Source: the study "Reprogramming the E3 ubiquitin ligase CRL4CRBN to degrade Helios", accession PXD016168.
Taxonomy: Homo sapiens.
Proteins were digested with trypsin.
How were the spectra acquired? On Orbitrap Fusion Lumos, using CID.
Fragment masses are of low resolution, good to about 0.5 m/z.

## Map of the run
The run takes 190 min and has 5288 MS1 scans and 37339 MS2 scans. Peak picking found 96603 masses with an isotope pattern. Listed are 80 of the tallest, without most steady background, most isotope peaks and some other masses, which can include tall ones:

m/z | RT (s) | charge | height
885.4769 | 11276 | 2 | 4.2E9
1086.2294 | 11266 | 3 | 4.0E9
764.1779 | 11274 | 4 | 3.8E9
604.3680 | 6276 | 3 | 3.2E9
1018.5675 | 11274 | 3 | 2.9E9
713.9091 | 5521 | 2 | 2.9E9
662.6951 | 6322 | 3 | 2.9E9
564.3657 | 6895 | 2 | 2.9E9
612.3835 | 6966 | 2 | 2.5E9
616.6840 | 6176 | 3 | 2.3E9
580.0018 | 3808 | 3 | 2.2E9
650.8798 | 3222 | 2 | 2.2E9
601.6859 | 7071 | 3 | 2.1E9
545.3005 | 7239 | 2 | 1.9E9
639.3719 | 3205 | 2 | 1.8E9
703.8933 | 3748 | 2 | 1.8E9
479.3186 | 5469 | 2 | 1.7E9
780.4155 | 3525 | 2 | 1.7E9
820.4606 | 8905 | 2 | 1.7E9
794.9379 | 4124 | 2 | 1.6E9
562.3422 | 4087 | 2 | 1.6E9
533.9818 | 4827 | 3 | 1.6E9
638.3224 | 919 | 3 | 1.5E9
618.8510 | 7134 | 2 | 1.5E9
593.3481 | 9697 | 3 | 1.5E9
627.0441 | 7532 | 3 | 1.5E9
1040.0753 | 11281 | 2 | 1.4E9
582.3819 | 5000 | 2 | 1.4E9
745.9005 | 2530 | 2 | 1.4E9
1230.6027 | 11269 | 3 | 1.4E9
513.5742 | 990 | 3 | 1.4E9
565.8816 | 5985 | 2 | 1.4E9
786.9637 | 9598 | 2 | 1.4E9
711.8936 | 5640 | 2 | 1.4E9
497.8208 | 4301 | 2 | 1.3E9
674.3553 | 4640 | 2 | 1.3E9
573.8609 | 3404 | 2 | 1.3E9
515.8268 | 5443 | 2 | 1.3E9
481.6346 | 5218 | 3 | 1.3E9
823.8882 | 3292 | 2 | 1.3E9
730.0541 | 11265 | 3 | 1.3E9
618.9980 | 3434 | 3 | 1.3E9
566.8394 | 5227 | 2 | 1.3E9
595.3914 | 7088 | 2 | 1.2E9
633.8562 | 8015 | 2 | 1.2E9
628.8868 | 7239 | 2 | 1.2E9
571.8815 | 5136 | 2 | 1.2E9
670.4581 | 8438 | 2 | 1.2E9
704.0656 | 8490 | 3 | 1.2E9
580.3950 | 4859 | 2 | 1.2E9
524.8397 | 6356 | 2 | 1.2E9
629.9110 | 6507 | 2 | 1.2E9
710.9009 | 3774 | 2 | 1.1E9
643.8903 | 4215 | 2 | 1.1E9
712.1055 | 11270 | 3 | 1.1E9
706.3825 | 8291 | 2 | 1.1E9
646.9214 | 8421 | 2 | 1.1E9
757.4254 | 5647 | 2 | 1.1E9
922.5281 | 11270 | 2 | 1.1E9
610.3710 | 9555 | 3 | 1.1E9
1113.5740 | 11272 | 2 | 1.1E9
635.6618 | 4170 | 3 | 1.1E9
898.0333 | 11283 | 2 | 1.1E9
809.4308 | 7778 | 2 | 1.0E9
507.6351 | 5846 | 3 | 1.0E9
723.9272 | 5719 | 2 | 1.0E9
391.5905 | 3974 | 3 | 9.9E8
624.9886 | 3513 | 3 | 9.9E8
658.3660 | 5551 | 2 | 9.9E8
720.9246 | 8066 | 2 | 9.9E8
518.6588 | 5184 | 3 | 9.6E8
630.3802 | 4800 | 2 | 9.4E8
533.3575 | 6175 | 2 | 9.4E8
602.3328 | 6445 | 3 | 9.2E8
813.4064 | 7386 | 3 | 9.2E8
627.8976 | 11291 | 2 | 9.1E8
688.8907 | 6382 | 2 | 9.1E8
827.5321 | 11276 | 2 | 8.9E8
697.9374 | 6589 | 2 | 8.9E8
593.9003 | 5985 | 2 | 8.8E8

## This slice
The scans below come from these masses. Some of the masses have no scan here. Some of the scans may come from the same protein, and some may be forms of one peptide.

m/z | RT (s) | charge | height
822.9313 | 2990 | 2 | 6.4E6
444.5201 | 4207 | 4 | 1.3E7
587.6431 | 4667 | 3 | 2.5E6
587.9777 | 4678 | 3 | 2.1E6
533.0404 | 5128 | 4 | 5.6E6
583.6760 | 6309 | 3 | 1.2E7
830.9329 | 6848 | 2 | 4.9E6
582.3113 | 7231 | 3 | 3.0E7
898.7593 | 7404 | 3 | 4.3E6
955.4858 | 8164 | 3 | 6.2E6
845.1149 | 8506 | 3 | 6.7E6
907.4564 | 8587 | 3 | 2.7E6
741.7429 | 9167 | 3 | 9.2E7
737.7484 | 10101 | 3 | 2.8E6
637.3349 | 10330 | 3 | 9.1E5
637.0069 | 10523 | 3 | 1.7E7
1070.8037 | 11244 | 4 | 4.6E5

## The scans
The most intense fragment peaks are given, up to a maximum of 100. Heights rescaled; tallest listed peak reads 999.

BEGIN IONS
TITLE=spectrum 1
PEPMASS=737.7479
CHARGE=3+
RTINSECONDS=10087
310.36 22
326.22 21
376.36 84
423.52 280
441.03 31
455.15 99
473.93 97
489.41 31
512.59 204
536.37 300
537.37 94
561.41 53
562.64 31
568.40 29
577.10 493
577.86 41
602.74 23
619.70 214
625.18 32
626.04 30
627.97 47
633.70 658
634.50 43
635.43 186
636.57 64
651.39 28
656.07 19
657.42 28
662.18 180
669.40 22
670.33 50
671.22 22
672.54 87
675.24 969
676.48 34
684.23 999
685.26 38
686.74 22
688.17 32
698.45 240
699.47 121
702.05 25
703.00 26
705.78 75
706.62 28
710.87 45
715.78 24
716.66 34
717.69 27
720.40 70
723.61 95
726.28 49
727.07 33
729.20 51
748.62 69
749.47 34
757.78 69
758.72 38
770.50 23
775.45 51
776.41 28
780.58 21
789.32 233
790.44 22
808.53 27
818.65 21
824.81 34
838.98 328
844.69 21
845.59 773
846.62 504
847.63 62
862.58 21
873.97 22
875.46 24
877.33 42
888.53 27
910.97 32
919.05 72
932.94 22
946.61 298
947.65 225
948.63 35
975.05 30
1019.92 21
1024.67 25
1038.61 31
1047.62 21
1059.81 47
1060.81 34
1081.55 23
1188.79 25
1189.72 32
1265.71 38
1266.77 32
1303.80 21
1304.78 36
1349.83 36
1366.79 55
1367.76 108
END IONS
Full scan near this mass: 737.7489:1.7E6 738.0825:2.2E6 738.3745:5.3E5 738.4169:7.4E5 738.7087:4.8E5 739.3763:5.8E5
Peak assignments: {"y1 +K[TMT6plex]": 376.36, "y2 +C[Carbamidomethyl]": 536.37, "y3 +V": 635.43, "y5 +PL": 845.59, "y5^2+": 423.52, "y6 +T": 946.61, "y6^2+": 473.93, "y8 +EI": 1188.79, "y9 +D": 1303.80, "b3 +[TMT6plex]-SML": 561.41, "b4 +H": 698.45, "b6^2+ +PL": 455.15, "b7^2+ +D": 512.59, "b8^2+ +E": 577.10, "b9 +I": 1265.71, "b9^2+": 633.70, "b10 +T": 1366.79, "b10^2+": 684.23, "b12^2+ +PL": 789.32, "b10-H2O^2+": 675.24, "b11-H2O^2+": 723.61, "y2 iso1": 537.37, "y3 iso1": 636.57, "b4 iso1": 699.47, "y5 iso1": 846.62, "y6 iso1": 947.65, "b9 iso1": 1266.77}
Candidates:
- [TMT6plex]-SMLHPLDEITPLVC[Carbamidomethyl]K[TMT6plex] (confidence 0.99)

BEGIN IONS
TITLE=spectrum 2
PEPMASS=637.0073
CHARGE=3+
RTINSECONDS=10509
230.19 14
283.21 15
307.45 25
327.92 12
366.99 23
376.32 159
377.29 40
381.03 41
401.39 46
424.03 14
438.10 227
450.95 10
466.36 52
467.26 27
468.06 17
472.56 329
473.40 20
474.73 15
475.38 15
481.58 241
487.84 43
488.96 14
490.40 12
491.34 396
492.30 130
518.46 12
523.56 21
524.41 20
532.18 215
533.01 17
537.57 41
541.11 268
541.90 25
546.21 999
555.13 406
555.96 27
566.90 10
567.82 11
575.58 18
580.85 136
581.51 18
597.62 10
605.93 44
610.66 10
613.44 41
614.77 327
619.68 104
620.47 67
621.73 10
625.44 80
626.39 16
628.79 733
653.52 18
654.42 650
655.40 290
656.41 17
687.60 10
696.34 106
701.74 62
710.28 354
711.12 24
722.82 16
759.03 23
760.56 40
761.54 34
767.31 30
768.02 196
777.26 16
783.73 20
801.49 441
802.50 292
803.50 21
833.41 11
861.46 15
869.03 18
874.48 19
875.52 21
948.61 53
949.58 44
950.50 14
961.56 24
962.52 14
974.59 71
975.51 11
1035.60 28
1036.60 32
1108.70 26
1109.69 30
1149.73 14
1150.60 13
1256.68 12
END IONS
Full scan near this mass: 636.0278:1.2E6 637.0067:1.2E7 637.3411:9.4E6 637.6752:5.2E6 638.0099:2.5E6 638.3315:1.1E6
Peak assignments: {"y1 +K[TMT6plex]": 376.32, "y2 +D": 491.34, "y3 +Y": 654.42, "y4 +F": 801.49, "y4^2+": 401.39, "y5 +F": 948.61, "y6 +S": 1035.60, "b2 +[TMT6plex]-VH": 466.36, "b3 +F": 613.44, "b3^2+": 307.45, "b4 +F": 760.56, "b5^2+ +N": 438.10, "b6 +S": 961.56, "b6^2+": 481.58, "b7 +F": 1108.70, "b7^2+": 555.13, "b8^2+ +F": 628.79, "b9^2+ +Y": 710.28, "b6-H2O^2+": 472.56, "b7-H2O^2+ or b7-NH3^2+": 546.21, "y1 iso1": 377.29, "y2 iso1": 492.30, "y3 iso1": 655.40, "y4 iso1": 802.50, "b6 iso1": 962.52}
Candidates:
- [TMT6plex]-VHFFNSFFYDK[TMT6plex] (confidence 0.99)

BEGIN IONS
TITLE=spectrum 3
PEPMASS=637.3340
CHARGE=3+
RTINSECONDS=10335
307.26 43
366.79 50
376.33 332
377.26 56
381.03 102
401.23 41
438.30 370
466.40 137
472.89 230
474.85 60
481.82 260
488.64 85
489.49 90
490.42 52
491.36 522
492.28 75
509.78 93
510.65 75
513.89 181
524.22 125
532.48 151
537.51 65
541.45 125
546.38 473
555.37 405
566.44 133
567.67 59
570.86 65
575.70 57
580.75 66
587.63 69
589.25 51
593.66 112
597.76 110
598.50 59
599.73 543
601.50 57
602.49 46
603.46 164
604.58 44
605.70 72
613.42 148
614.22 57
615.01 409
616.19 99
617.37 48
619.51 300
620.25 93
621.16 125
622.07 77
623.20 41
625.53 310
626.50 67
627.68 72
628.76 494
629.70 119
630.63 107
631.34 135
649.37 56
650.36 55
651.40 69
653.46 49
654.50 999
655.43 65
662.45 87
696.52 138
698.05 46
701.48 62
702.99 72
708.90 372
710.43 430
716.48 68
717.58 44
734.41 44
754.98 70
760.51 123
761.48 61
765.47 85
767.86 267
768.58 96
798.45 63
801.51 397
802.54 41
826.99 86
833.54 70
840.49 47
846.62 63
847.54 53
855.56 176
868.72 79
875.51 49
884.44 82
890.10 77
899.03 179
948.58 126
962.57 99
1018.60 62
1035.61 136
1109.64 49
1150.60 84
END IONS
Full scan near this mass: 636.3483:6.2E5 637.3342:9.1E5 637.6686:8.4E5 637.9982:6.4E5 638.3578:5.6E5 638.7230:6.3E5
Compared with scan 2, the neutral mass is about 0.98 Da heavier. The peaks in common include that scan's b8^2+, b9^2+, y1, y2, y3, y4, y5 and y6.
Peak assignments: {"y1 +K[TMT6plex]": 376.33, "y2 +D": 491.36, "y3 +Y": 654.50, "y4 +F": 801.51, "y5 +F": 948.58, "y5^2+": 474.85, "y6 +S": 1035.61, "y7 +N[Deamidated]": 1150.60, "y8^2+ +F": 649.37, "b2 +[TMT6plex]-VH": 466.40, "b3 +F": 613.42, "b3^2+": 307.26, "b4 +F": 760.51, "b4^2+": 381.03, "b5 +N[Deamidated]": 875.51, "b6 +S": 962.57, "b6^2+": 481.82, "b7 +F": 1109.64, "b7^2+": 555.37, "b8^2+ +F": 628.76, "b9^2+ +Y": 710.43, "b10^2+ +D": 767.86, "b6-H2O^2+": 472.89, "b7-H2O^2+": 546.38, "b5^2+ or a2": 438.30, "y1 iso1": 377.26, "y2 iso1": 492.28, "b3 iso1": 614.22, "y3 iso1": 655.43, "b4 iso1": 761.48, "y4 iso1": 802.54}
Candidates:
- [TMT6plex]-VHFFN[Deamidated]SFFYDK[TMT6plex] (confidence 0.98)

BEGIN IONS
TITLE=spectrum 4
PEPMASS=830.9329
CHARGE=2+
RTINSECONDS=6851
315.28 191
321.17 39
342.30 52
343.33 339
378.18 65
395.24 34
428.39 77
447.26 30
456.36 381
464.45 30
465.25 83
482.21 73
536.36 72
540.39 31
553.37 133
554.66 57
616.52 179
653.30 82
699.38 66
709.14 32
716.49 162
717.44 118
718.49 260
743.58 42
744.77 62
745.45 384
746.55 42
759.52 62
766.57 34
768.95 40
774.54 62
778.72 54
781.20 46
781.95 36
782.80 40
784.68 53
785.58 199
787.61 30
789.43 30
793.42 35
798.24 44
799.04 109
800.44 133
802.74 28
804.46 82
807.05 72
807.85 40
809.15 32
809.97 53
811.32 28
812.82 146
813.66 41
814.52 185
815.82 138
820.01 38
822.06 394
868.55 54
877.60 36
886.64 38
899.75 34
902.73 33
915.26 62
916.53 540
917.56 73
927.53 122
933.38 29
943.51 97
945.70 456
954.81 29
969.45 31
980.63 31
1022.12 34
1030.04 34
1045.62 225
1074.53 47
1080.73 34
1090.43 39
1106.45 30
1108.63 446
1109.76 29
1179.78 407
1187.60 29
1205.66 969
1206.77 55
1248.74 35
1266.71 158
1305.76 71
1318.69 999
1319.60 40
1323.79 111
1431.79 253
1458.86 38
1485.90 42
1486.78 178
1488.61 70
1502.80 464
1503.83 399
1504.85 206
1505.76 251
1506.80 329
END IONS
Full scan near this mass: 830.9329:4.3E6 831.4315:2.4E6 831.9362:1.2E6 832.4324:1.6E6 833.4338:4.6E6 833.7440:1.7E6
Peak assignments: {"y3 +GYR": 395.24, "y4 +S": 482.21, "y5 +A": 553.37, "y6 +Y": 716.49, "y8 +SL": 916.53, "y9 +E": 1045.62, "y10 +C[Carbamidomethyl]": 1205.66, "y11 +I": 1318.69, "b1 +[TMT6plex]-L": 343.33, "b2 +I": 456.36, "b3 +C[Carbamidomethyl]": 616.52, "b4 +E": 745.45, "b6 +SL": 945.70, "b7 +Y": 1108.63, "b8 +A": 1179.78, "b9 +S": 1266.71, "b10 +G": 1323.79, "b11 +Y": 1486.78, "y2-NH3": 321.17, "y3-NH3": 378.18, "y4-NH3": 465.25, "y5-NH3": 536.36, "y6-NH3": 699.38, "y10-H2O": 1187.60, "b5-H2O": 814.52, "b6-H2O": 927.53, "b9-H2O": 1248.74, "b10-H2O": 1305.76, "a1": 315.28, "a2": 428.39, "a5": 804.46, "a11": 1458.86, "p-H2O^2+": 822.06, "b4 iso1": 746.55, "b7 iso1": 1109.76, "y10 iso1": 1206.77, "y11 iso1": 1319.60}
Candidates:
- [TMT6plex]-LIC[Carbamidomethyl]ESLYASGYR (confidence 0.99)

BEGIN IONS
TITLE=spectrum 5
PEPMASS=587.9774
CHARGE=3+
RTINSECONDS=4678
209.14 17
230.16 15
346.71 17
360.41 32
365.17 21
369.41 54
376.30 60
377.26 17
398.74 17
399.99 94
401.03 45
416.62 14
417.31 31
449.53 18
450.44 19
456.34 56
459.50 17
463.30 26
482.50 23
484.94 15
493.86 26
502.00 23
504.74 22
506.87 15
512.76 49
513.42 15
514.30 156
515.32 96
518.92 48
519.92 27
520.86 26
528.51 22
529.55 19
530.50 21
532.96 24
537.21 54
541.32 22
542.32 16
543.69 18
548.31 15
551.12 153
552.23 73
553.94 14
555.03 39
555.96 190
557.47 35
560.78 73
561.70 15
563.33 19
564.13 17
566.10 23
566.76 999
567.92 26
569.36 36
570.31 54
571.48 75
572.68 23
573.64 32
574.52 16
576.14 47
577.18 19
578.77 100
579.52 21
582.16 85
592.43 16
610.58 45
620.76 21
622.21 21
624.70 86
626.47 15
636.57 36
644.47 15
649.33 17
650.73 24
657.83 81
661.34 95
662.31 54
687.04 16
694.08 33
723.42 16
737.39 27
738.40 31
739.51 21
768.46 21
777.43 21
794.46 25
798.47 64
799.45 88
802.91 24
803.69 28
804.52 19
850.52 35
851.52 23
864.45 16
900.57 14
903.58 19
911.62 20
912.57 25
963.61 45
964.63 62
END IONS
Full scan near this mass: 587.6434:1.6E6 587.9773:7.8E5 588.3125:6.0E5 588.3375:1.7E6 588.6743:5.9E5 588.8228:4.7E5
Peak assignments: {"y3 +QNR": 417.31, "y4 +P": 514.30, "y5 +F": 661.34, "y6 +H": 798.47, "y6^2+": 399.99, "y7 +L": 911.62, "b4": 737.39, "b5 +I": 850.52, "b6 +L": 963.61, "b7^2+ +H": 551.12, "b8^2+ +F": 624.70, "y5 iso1": 662.31, "b5 iso1": 851.52}
Candidates:
- [TMT6plex]-M[Oxidation]MQTILHFPQNR with an M+1 precursor (confidence 0.85)
- [TMT6plex]-MM[Oxidation]QTILHFPQNR with an M+1 precursor (confidence 0.10)
The site of the modification is ambiguous.

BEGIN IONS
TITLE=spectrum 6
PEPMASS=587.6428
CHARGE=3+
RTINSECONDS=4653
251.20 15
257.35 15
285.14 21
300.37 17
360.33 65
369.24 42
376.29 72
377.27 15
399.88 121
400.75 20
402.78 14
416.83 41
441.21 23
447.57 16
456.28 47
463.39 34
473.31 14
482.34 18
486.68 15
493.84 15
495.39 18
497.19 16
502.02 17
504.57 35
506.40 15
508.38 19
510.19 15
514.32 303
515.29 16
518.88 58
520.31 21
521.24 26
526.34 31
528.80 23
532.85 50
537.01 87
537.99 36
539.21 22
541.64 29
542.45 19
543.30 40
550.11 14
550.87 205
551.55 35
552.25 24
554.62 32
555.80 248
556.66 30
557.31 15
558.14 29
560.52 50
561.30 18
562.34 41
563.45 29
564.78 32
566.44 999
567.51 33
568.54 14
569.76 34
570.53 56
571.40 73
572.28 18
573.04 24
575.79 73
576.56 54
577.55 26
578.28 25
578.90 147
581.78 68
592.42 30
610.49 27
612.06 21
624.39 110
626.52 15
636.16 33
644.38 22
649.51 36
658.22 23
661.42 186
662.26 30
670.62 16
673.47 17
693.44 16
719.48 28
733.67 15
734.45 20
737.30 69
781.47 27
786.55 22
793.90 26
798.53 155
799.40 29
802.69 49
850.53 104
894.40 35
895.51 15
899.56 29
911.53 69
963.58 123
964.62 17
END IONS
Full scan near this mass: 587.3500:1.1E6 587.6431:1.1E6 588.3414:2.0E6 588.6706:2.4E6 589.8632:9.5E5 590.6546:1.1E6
Peak assignments: {"y4": 514.32, "y5 +F": 661.42, "y6 +H": 798.53, "y6^2+": 399.88, "y7 +L": 911.53, "b5": 850.53, "b6 +L": 963.58, "b7^2+ +H": 550.87, "b8^2+ +F": 624.39, "y5-NH3": 644.38, "y4 iso1": 515.29, "y5 iso1": 662.26, "y6 iso1": 799.40, "b6 iso1": 964.62}
Candidates:
- [TMT6plex]-M[Oxidation]MQTILHFPQNR (confidence 0.75)
- [TMT6plex]-MM[Oxidation]QTILHFPQNR (confidence 0.25)
The site of the modification is ambiguous.

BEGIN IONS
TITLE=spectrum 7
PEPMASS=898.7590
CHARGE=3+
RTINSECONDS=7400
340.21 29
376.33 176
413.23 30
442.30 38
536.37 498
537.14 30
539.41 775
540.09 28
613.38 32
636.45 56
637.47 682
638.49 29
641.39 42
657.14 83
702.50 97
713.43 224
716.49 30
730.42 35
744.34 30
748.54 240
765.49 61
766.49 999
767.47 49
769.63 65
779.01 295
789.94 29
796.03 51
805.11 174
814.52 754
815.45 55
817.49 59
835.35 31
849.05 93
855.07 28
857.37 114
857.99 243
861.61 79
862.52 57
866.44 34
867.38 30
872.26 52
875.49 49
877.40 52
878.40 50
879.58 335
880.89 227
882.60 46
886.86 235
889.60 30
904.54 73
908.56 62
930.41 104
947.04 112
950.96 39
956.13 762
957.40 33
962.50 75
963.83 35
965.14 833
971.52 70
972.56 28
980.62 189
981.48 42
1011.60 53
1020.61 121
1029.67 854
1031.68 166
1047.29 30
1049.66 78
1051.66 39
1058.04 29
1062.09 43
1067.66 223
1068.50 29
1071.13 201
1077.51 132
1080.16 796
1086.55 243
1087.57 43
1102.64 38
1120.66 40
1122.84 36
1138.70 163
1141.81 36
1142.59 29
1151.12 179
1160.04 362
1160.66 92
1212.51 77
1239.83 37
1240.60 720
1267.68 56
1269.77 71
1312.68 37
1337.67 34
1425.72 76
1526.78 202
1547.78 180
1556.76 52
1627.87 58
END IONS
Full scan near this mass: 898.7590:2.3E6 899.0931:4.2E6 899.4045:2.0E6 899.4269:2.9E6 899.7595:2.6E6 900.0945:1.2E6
Peak assignments: {"y1 +K[TMT6plex]": 376.33, "y2 +C[Carbamidomethyl]": 536.37, "y3 +T": 637.47, "y4 +E": 766.49, "y5 +L": 879.58, "y6 +T": 980.62, "y7 +S": 1067.66, "y8 +A": 1138.70, "y12^2+": 805.11, "b9": 971.52, "b10 +D": 1086.55, "b12 +PE": 1312.68, "b12^2+": 657.14, "b13 +L": 1425.72, "b13^2+": 713.43, "b14 +M": 1556.76, "b14^2+": 779.01, "b15 +A": 1627.87, "b15^2+": 814.52, "b16^2+ +S": 857.99, "b17^2+ +T": 908.56, "b18^2+ +L": 965.14, "b19^2+ +E": 1029.67, "b20^2+ +T": 1080.16, "b21^2+ +C[Carbamidomethyl]": 1160.04, "y5-H2O": 861.61, "y7-H2O": 1049.66, "y8-H2O": 1120.66, "b16-H2O^2+": 849.05, "b18-H2O^2+": 956.13, "b19-H2O^2+": 1020.61, "b20-H2O^2+": 1071.13, "b21-H2O^2+": 1151.12, "y3 iso1": 638.49, "y4 iso1": 767.47, "b9 iso1": 972.56, "y6 iso1": 981.48, "b10 iso1": 1087.57}
Candidates:
- RPGEAEEMADPELMASTLETC[Carbamidomethyl]K[TMT6plex] (confidence 0.99)

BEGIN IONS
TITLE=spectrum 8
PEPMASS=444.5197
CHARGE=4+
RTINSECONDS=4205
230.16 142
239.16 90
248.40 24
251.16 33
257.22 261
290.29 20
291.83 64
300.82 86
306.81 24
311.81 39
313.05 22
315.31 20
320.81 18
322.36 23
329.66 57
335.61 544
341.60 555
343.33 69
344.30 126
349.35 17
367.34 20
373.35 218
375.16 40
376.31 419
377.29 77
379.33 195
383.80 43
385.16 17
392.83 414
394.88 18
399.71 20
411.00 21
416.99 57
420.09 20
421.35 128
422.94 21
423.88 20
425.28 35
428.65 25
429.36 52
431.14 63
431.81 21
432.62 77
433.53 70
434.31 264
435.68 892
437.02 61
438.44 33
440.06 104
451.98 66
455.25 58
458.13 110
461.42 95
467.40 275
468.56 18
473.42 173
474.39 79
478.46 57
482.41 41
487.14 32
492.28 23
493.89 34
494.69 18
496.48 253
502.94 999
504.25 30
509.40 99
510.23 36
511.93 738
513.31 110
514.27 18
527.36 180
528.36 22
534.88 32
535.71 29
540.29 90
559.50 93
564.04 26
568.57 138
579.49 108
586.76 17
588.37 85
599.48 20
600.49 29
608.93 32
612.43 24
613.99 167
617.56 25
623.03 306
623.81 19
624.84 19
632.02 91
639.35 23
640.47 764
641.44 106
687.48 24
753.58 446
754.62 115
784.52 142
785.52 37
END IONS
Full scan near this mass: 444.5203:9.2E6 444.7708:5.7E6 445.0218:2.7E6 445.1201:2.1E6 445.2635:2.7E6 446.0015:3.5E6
Peak assignments: {"y1 +K[TMT6plex]": 376.31, "y2 +H": 513.31, "y2^2+": 257.22, "y3 +S": 600.49, "y3^2+": 300.82, "y4 +S": 687.48, "y4^2+": 344.30, "y5 +P": 784.52, "y5^2+": 392.83, "y7^2+ +HT": 511.93, "y7^3+": 341.60, "y8^2+ +L": 568.57, "b1 +[TMT6plex]-L": 343.33, "b3 +PS": 527.36, "b4 +L": 640.47, "b5 +L": 753.58, "b7^2+ +HT": 496.48, "b9^2+ +PS": 588.37, "b10^2+ +S": 632.02, "y8-H2O^2+": 559.50, "b3-H2O": 509.40, "b9-H2O^2+": 579.49, "b10-H2O^2+": 623.03, "y1 iso1": 377.29, "b3-H2O iso1": 510.23, "y2 iso1": 514.27, "b3 iso1": 528.36, "b4 iso1": 641.44, "b5 iso1": 754.62, "y5 iso1": 785.52}
Candidates:
- [TMT6plex]-LPSLLHTPSSHK[TMT6plex] (confidence 0.99)

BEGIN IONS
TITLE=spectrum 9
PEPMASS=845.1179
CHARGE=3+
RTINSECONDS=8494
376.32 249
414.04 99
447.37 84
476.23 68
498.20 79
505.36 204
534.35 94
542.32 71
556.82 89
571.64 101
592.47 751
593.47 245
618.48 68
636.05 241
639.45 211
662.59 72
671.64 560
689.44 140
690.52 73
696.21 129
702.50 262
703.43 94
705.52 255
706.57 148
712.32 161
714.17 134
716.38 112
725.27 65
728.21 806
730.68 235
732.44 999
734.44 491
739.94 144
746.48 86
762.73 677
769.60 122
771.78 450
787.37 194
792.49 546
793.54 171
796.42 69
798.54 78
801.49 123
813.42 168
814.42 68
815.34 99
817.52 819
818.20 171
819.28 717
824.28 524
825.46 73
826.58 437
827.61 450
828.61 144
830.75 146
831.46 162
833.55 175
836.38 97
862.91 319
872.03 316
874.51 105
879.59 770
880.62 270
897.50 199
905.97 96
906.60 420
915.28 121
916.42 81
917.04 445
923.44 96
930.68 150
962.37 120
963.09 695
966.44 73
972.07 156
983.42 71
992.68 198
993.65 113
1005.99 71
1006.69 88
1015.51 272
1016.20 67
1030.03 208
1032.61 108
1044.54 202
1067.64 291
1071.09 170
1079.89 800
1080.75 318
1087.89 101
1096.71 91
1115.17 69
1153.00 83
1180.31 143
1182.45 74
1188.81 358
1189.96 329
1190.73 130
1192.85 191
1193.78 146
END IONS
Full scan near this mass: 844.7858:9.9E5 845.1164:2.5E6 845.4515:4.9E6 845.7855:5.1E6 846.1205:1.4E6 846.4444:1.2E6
Peak assignments: {"y1 +K[TMT6plex]": 376.32, "y2 +E": 505.36, "y3 +S": 592.47, "y4 +L": 705.52, "y5 +S": 792.49, "y6 +S": 879.59, "y7 +L": 992.68, "y9 +LS": 1192.85, "b4": 542.32, "b5 +F": 689.44, "b6 +H": 826.58, "b6^2+": 414.04, "b9^2+ +PAM[Oxidation]": 571.64, "b10^2+ +E": 636.05, "b11^2+ +A": 671.64, "b12^2+ +L": 728.21, "b13^2+ +S": 771.78, "b16^2+ +LSS": 915.28, "b11-H2O^2+": 662.59, "a6": 798.54, "b19^2+ or y8": 1079.89, "y3 iso1": 593.47, "b5 iso1": 690.52, "y4 iso1": 706.57, "y5 iso1": 793.54, "y6 iso1": 880.62, "y7 iso1": 993.65, "y9 iso1": 1193.78}
Candidates:
- [TMT6plex]-AGSPFHPAM[Oxidation]EALSLSSLSEK[TMT6plex] (confidence 0.99)

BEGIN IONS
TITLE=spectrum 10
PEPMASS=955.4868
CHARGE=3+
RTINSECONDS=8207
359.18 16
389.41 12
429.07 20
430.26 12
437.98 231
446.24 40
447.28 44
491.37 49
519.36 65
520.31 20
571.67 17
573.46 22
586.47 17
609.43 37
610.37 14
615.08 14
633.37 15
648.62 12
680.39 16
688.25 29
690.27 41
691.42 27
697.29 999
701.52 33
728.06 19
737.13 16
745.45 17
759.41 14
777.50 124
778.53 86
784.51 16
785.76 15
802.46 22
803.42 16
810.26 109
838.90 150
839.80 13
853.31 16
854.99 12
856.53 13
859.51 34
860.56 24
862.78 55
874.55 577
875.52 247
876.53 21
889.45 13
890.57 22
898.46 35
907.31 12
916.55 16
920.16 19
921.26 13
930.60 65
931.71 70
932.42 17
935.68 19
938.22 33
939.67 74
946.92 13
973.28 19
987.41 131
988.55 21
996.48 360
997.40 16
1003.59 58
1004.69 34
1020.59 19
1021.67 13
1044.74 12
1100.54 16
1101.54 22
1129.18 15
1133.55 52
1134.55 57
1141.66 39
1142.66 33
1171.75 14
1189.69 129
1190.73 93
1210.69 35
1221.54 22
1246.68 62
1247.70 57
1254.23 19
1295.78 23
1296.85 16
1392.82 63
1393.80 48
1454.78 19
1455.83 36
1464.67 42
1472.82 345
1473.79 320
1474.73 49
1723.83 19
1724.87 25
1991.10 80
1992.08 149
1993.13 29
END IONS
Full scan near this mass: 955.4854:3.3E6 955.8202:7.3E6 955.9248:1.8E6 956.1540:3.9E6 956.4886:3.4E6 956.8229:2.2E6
Peak assignments: {"y4": 446.24, "y5 +Y": 609.43, "y7 +PA": 777.50, "y8 +P": 874.55, "y8^2+": 437.98, "y11 +PGI": 1141.66, "y13 +PG": 1295.78, "y14 +P": 1392.82, "y14^2+": 697.29, "y16^2+ +PE": 810.26, "y17^2+ +G": 838.90, "y18^2+ +W": 931.71, "b3 +[TMT6plex]-ETI": 573.46, "b4 +Q": 701.52, "b6 +GT": 859.51, "b9 +GSW": 1189.69, "b10 +G": 1246.68, "b12 +PE": 1472.82, "b17^2+": 939.67, "b18 +I": 1991.10, "b18^2+": 996.48, "b12-NH3": 1455.83, "b17-H2O^2+": 930.60, "y5 iso1": 610.37, "b6 iso1": 860.56, "y8 iso1": 875.52, "y11 iso1": 1142.66, "b9 iso1": 1190.73, "b10 iso1": 1247.70, "y13 iso1": 1296.85, "y14 iso1": 1393.80, "b12 iso1": 1473.79}
Candidates:
- [TMT6plex]-ETIQGTGSWGPEPPGPGIPPAYSSPR (confidence 0.99)

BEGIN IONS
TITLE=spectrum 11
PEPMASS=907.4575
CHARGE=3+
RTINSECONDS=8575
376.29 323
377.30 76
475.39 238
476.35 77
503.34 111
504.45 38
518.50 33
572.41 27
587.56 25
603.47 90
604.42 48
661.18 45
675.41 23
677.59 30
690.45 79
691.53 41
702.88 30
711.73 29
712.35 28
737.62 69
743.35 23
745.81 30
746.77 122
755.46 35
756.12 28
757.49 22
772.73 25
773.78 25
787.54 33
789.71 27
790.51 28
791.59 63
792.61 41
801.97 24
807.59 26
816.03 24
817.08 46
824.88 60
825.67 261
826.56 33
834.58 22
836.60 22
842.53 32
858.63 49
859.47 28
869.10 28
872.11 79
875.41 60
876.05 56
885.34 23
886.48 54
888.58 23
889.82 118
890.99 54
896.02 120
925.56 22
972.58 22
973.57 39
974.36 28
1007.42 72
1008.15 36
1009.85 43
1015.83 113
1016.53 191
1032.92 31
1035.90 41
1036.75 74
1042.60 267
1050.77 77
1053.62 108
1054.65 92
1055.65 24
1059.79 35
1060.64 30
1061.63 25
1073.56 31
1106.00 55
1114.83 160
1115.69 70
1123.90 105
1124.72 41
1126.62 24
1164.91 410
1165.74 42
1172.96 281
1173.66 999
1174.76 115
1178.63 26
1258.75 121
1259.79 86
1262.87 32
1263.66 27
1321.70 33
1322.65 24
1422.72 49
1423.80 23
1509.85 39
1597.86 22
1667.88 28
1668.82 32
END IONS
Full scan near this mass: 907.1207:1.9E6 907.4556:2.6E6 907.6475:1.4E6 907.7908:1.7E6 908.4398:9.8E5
Peak assignments: no assignments
Candidates: no peptide assigned

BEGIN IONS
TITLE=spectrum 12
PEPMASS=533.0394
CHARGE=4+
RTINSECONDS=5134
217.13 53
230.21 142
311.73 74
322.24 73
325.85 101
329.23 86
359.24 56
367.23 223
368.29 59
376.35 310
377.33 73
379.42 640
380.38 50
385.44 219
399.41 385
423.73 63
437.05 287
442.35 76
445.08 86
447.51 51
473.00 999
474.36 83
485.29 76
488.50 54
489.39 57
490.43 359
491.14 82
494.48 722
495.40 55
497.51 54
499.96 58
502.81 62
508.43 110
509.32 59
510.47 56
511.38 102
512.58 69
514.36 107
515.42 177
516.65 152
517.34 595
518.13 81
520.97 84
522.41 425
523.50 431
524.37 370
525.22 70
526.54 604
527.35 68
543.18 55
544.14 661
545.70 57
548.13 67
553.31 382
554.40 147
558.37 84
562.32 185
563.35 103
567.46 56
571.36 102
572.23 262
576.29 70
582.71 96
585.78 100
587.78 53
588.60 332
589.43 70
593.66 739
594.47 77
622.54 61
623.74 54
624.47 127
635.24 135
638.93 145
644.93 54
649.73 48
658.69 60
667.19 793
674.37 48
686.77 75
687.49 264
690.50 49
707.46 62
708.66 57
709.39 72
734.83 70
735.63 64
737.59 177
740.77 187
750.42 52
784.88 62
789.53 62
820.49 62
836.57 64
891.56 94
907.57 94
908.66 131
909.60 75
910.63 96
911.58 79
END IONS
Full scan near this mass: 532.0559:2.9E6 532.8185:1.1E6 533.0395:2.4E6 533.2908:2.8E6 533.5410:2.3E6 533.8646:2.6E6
Peak assignments: {"y1 +K[TMT6plex]": 376.35, "y5^2+": 379.42, "y6^2+ +D": 437.05, "y7^2+ +N[Deamidated]": 494.48, "y8^2+ +V": 544.14, "y9^2+ +V": 593.66, "y10^2+ +M[Oxidation]": 667.19, "y10^3+": 445.08, "y11^2+ +F": 740.77, "y12^3+ +P": 526.54, "y13^3+ +W": 588.60, "b1 +[TMT6plex]-H": 367.23, "b2 +W": 553.31, "b3^2+ +P": 325.85, "b4^2+ +F": 399.41, "b6^2+ +M[Oxidation]V": 522.41, "b7^2+ +V": 572.23, "b5^2+ or y2": 473.00, "b1 iso1": 368.29, "y1 iso1": 377.33, "b2 iso1": 554.40}
Candidates:
- [TMT6plex]-HWPFM[Oxidation]VVN[Deamidated]DAGRPK[TMT6plex] (confidence 0.85)
- none of these (confidence 0.15)

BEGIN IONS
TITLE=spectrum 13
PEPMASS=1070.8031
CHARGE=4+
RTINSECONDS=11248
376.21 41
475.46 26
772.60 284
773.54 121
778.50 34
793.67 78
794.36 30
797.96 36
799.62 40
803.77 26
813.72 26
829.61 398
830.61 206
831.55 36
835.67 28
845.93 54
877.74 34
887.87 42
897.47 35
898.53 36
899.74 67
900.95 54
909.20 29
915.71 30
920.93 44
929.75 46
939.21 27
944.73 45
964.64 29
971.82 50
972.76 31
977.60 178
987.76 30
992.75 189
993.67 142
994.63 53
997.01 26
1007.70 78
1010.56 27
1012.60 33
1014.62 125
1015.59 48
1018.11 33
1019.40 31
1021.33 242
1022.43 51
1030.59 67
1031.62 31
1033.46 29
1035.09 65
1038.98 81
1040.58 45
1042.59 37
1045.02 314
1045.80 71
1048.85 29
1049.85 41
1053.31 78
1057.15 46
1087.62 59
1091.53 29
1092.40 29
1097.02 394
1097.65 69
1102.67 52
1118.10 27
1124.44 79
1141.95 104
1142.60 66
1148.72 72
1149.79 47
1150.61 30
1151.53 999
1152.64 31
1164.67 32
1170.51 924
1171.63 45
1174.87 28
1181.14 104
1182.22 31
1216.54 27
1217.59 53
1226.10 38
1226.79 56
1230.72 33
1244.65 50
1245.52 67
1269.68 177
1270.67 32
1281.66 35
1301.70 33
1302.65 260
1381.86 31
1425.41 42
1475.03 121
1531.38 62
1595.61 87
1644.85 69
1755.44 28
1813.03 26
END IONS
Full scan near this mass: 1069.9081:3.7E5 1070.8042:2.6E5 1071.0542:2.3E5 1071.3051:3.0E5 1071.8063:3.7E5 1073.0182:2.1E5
Peak assignments: {"y2 +VK[TMT6plex]": 475.46, "y5 +PAE": 772.60, "y6 +G": 829.61, "y7 +Y": 992.75, "y9 +GV": 1148.72, "b8": 1230.72, "b19^2+": 1181.14, "b23^2+": 1381.86, "b24^2+ +S": 1425.41, "b25^2+ +V": 1475.03, "b26^2+ +L": 1531.38, "b26^3+": 1021.33, "b27^3+ +A": 1045.02, "b28^2+ +G": 1595.61, "b29^3+ +V": 1097.02, "b30^3+ +Y": 1151.53, "b34^3+": 1269.68, "b35^3+ +V": 1302.65, "y5 iso1": 773.54, "y6 iso1": 830.61, "y7 iso1": 993.67, "y9 iso1": 1149.79}
Candidates:
- [TMT6plex]-HFAC[Carbamidomethyl]EQN[Deamidated]LLSRPDGSASFLQGDTSVLAGVYGPAEVK[TMT6plex] (confidence 0.60)
- [TMT6plex]-HFAC[Carbamidomethyl]EQ[Deamidated]NLLSRPDGSASFLQGDTSVLAGVYGPAEVK[TMT6plex] (confidence 0.20)
- none of these (confidence 0.20)
The site of the modification is ambiguous.

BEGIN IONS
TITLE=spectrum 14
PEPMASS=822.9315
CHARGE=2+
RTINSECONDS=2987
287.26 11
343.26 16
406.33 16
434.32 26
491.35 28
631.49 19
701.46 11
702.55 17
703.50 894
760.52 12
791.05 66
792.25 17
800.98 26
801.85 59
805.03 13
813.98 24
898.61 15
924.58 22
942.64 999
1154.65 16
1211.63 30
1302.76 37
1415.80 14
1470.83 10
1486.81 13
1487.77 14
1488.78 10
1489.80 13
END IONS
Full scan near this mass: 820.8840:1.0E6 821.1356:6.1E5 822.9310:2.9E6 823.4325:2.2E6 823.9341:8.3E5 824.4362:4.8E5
Peak assignments: {"y3 +PAR": 343.26, "y10": 942.64, "y13 +GPD": 1211.63, "b1 +[TMT6plex]-G": 287.26, "b2 +F": 434.32, "b3 +G": 491.35, "b5 +PD": 703.50, "b12": 1302.76, "b14 +PA": 1470.83, "y10-H2O": 924.58, "a2": 406.33, "p-H2O^2+": 813.98}
Candidates:
- [TMT6plex]-GFGPDPGSGTTVPAR (confidence 0.99)

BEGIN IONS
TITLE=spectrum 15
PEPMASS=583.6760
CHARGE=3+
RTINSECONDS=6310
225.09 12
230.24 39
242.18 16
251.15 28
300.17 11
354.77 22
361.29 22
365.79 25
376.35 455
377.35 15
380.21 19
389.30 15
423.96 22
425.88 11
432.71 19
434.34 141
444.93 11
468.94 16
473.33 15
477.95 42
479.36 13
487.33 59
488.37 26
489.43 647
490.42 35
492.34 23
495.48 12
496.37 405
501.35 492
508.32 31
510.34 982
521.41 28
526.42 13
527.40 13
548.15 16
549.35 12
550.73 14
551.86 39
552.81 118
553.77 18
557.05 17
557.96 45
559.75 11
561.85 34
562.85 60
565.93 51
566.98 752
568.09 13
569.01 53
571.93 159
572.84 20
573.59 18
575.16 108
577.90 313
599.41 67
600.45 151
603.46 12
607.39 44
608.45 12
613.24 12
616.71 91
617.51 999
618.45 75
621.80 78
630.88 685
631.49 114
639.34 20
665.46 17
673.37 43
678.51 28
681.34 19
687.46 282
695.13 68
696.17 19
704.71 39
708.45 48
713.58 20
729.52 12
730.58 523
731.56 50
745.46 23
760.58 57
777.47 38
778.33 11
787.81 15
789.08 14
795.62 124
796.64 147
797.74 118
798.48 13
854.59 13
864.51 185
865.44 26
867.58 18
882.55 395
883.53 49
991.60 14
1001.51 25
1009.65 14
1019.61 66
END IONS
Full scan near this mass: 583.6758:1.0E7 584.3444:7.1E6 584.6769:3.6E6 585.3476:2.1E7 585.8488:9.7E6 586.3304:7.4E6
Peak assignments: {"y1 +K[TMT6plex]": 376.35, "y2 +L": 489.43, "y3 +Q": 617.51, "y4 +L": 730.58, "y4^2+": 365.79, "y5^2+ +H": 434.34, "y6^2+ +S": 477.95, "y7^2+ +S": 521.41, "y8^2+ +T": 571.93, "y10^2+ +FV": 695.13, "b1 +[TMT6plex]-M": 361.29, "b2 +F": 508.32, "b3 +V": 607.39, "b4 +T": 708.45, "b5 +S": 795.62, "b6 +S": 882.55, "b7 +H": 1019.61, "b7^2+": 510.34, "b8^2+ +L": 566.98, "b9^2+ +Q": 630.88, "b10^2+ +L": 687.46, "y3-NH3": 600.45, "y4-NH3": 713.58, "b5-H2O": 777.47, "b6-H2O": 864.51, "b7-H2O^2+": 501.35, "p-H2O^3+": 577.90, "y1 iso1": 377.35, "b3 iso1": 608.45, "y3 iso1": 618.45, "y4 iso1": 731.56, "b5-H2O iso1": 778.33, "b6-H2O iso1": 865.44, "b6 iso1": 883.53}
Candidates:
- [TMT6plex]-MFVTSSHLQLK[TMT6plex] (confidence 0.99)

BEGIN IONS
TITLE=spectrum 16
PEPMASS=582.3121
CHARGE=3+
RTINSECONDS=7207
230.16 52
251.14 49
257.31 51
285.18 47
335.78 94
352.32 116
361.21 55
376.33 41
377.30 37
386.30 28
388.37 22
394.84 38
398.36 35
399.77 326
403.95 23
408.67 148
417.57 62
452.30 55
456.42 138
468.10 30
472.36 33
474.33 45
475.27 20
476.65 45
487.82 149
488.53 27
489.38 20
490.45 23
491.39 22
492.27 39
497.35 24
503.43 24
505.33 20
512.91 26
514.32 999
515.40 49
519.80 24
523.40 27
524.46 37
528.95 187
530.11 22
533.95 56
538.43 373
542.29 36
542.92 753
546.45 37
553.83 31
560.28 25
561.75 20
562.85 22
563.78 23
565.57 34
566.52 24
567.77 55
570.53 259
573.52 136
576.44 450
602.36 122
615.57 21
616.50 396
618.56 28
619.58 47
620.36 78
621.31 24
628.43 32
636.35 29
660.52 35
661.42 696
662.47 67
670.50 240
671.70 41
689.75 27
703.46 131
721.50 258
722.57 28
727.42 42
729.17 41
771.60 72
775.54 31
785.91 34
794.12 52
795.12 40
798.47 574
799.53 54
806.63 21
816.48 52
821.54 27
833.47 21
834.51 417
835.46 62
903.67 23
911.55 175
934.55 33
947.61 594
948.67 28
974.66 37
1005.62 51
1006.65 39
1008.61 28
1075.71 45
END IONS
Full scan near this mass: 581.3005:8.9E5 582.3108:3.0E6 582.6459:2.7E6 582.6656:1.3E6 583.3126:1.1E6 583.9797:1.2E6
Peak assignments: {"y4": 514.32, "y5 +F": 661.42, "y6 +H": 798.47, "y6^2+": 399.77, "y7 +L": 911.55, "y7^2+": 456.42, "b2 +[TMT6plex]-MM": 492.27, "b3 +Q": 620.36, "b4 +T": 721.50, "b5 +I": 834.51, "b6 +L": 947.61, "b7^2+ +H": 542.92, "b8^2+ +F": 616.50, "b3-H2O": 602.36, "b4-H2O": 703.46, "b5-H2O": 816.48, "p-H2O^3+": 576.44, "y4 iso1": 515.40, "b3 iso1": 621.31, "y5 iso1": 662.47, "b4 iso1": 722.57, "y6 iso1": 799.53, "b5 iso1": 835.46, "b6 iso1": 948.67}
Candidates:
- [TMT6plex]-MMQTILHFPQNR (confidence 0.99)

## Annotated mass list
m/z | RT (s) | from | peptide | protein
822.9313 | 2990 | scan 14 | [TMT6plex]-GFGPDPGSGTTVPAR | SENP3
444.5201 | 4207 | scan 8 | [TMT6plex]-LPSLLHTPSSHK[TMT6plex] | URB1
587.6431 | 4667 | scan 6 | [TMT6plex]-M[Oxidation]MQTILHFPQNR (site uncertain) | URB1
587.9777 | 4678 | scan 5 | [TMT6plex]-M[Oxidation]MQTILHFPQNR with an M+1 precursor (site uncertain) | URB1
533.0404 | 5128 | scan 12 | [TMT6plex]-HWPFM[Oxidation]VVN[Deamidated]DAGRPK[TMT6plex] | HSPA8
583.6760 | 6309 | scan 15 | [TMT6plex]-MFVTSSHLQLK[TMT6plex] | URB1
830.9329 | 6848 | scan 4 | [TMT6plex]-LIC[Carbamidomethyl]ESLYASGYR | URB1
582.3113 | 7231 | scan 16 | [TMT6plex]-MMQTILHFPQNR | URB1
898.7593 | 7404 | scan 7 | RPGEAEEMADPELMASTLETC[Carbamidomethyl]K[TMT6plex] | URB1
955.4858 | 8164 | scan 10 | [TMT6plex]-ETIQGTGSWGPEPPGPGIPPAYSSPR | SENP3
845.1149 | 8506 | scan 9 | [TMT6plex]-AGSPFHPAM[Oxidation]EALSLSSLSEK[TMT6plex] | URB1
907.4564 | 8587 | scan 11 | unknown | -
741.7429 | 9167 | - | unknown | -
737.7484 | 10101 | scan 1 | [TMT6plex]-SMLHPLDEITPLVC[Carbamidomethyl]K[TMT6plex] | ANAPC1
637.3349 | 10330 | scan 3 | [TMT6plex]-VHFFN[Deamidated]SFFYDK[TMT6plex] | SENP3
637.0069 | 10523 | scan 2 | [TMT6plex]-VHFFNSFFYDK[TMT6plex] | SENP3
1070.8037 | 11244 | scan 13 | [TMT6plex]-HFAC[Carbamidomethyl]EQN[Deamidated]LLSRPDGSASFLQGDTSVLAGVYGPAEVK[TMT6plex] (uncertain) | EXOSC5, if the peptide is right

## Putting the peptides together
- Scans 2, 3, 10 and 14: 3 peptides of Sentrin-specific protease 3 (SENP3, Q9H4L4). These scans cover residues 3-28, 47-61 and 422-432 of its 574 residues.
- Scans 4, 5, 6, 7, 8, 9, 15 and 16: 6 peptides of Nucleolar pre-ribosomal-associated protein 1 (URB1, O60287). These scans cover residues 134-145, 644-654, 1345-1356, 1602-1613, 2035-2056 and 2187-2206 of its 2271 residues.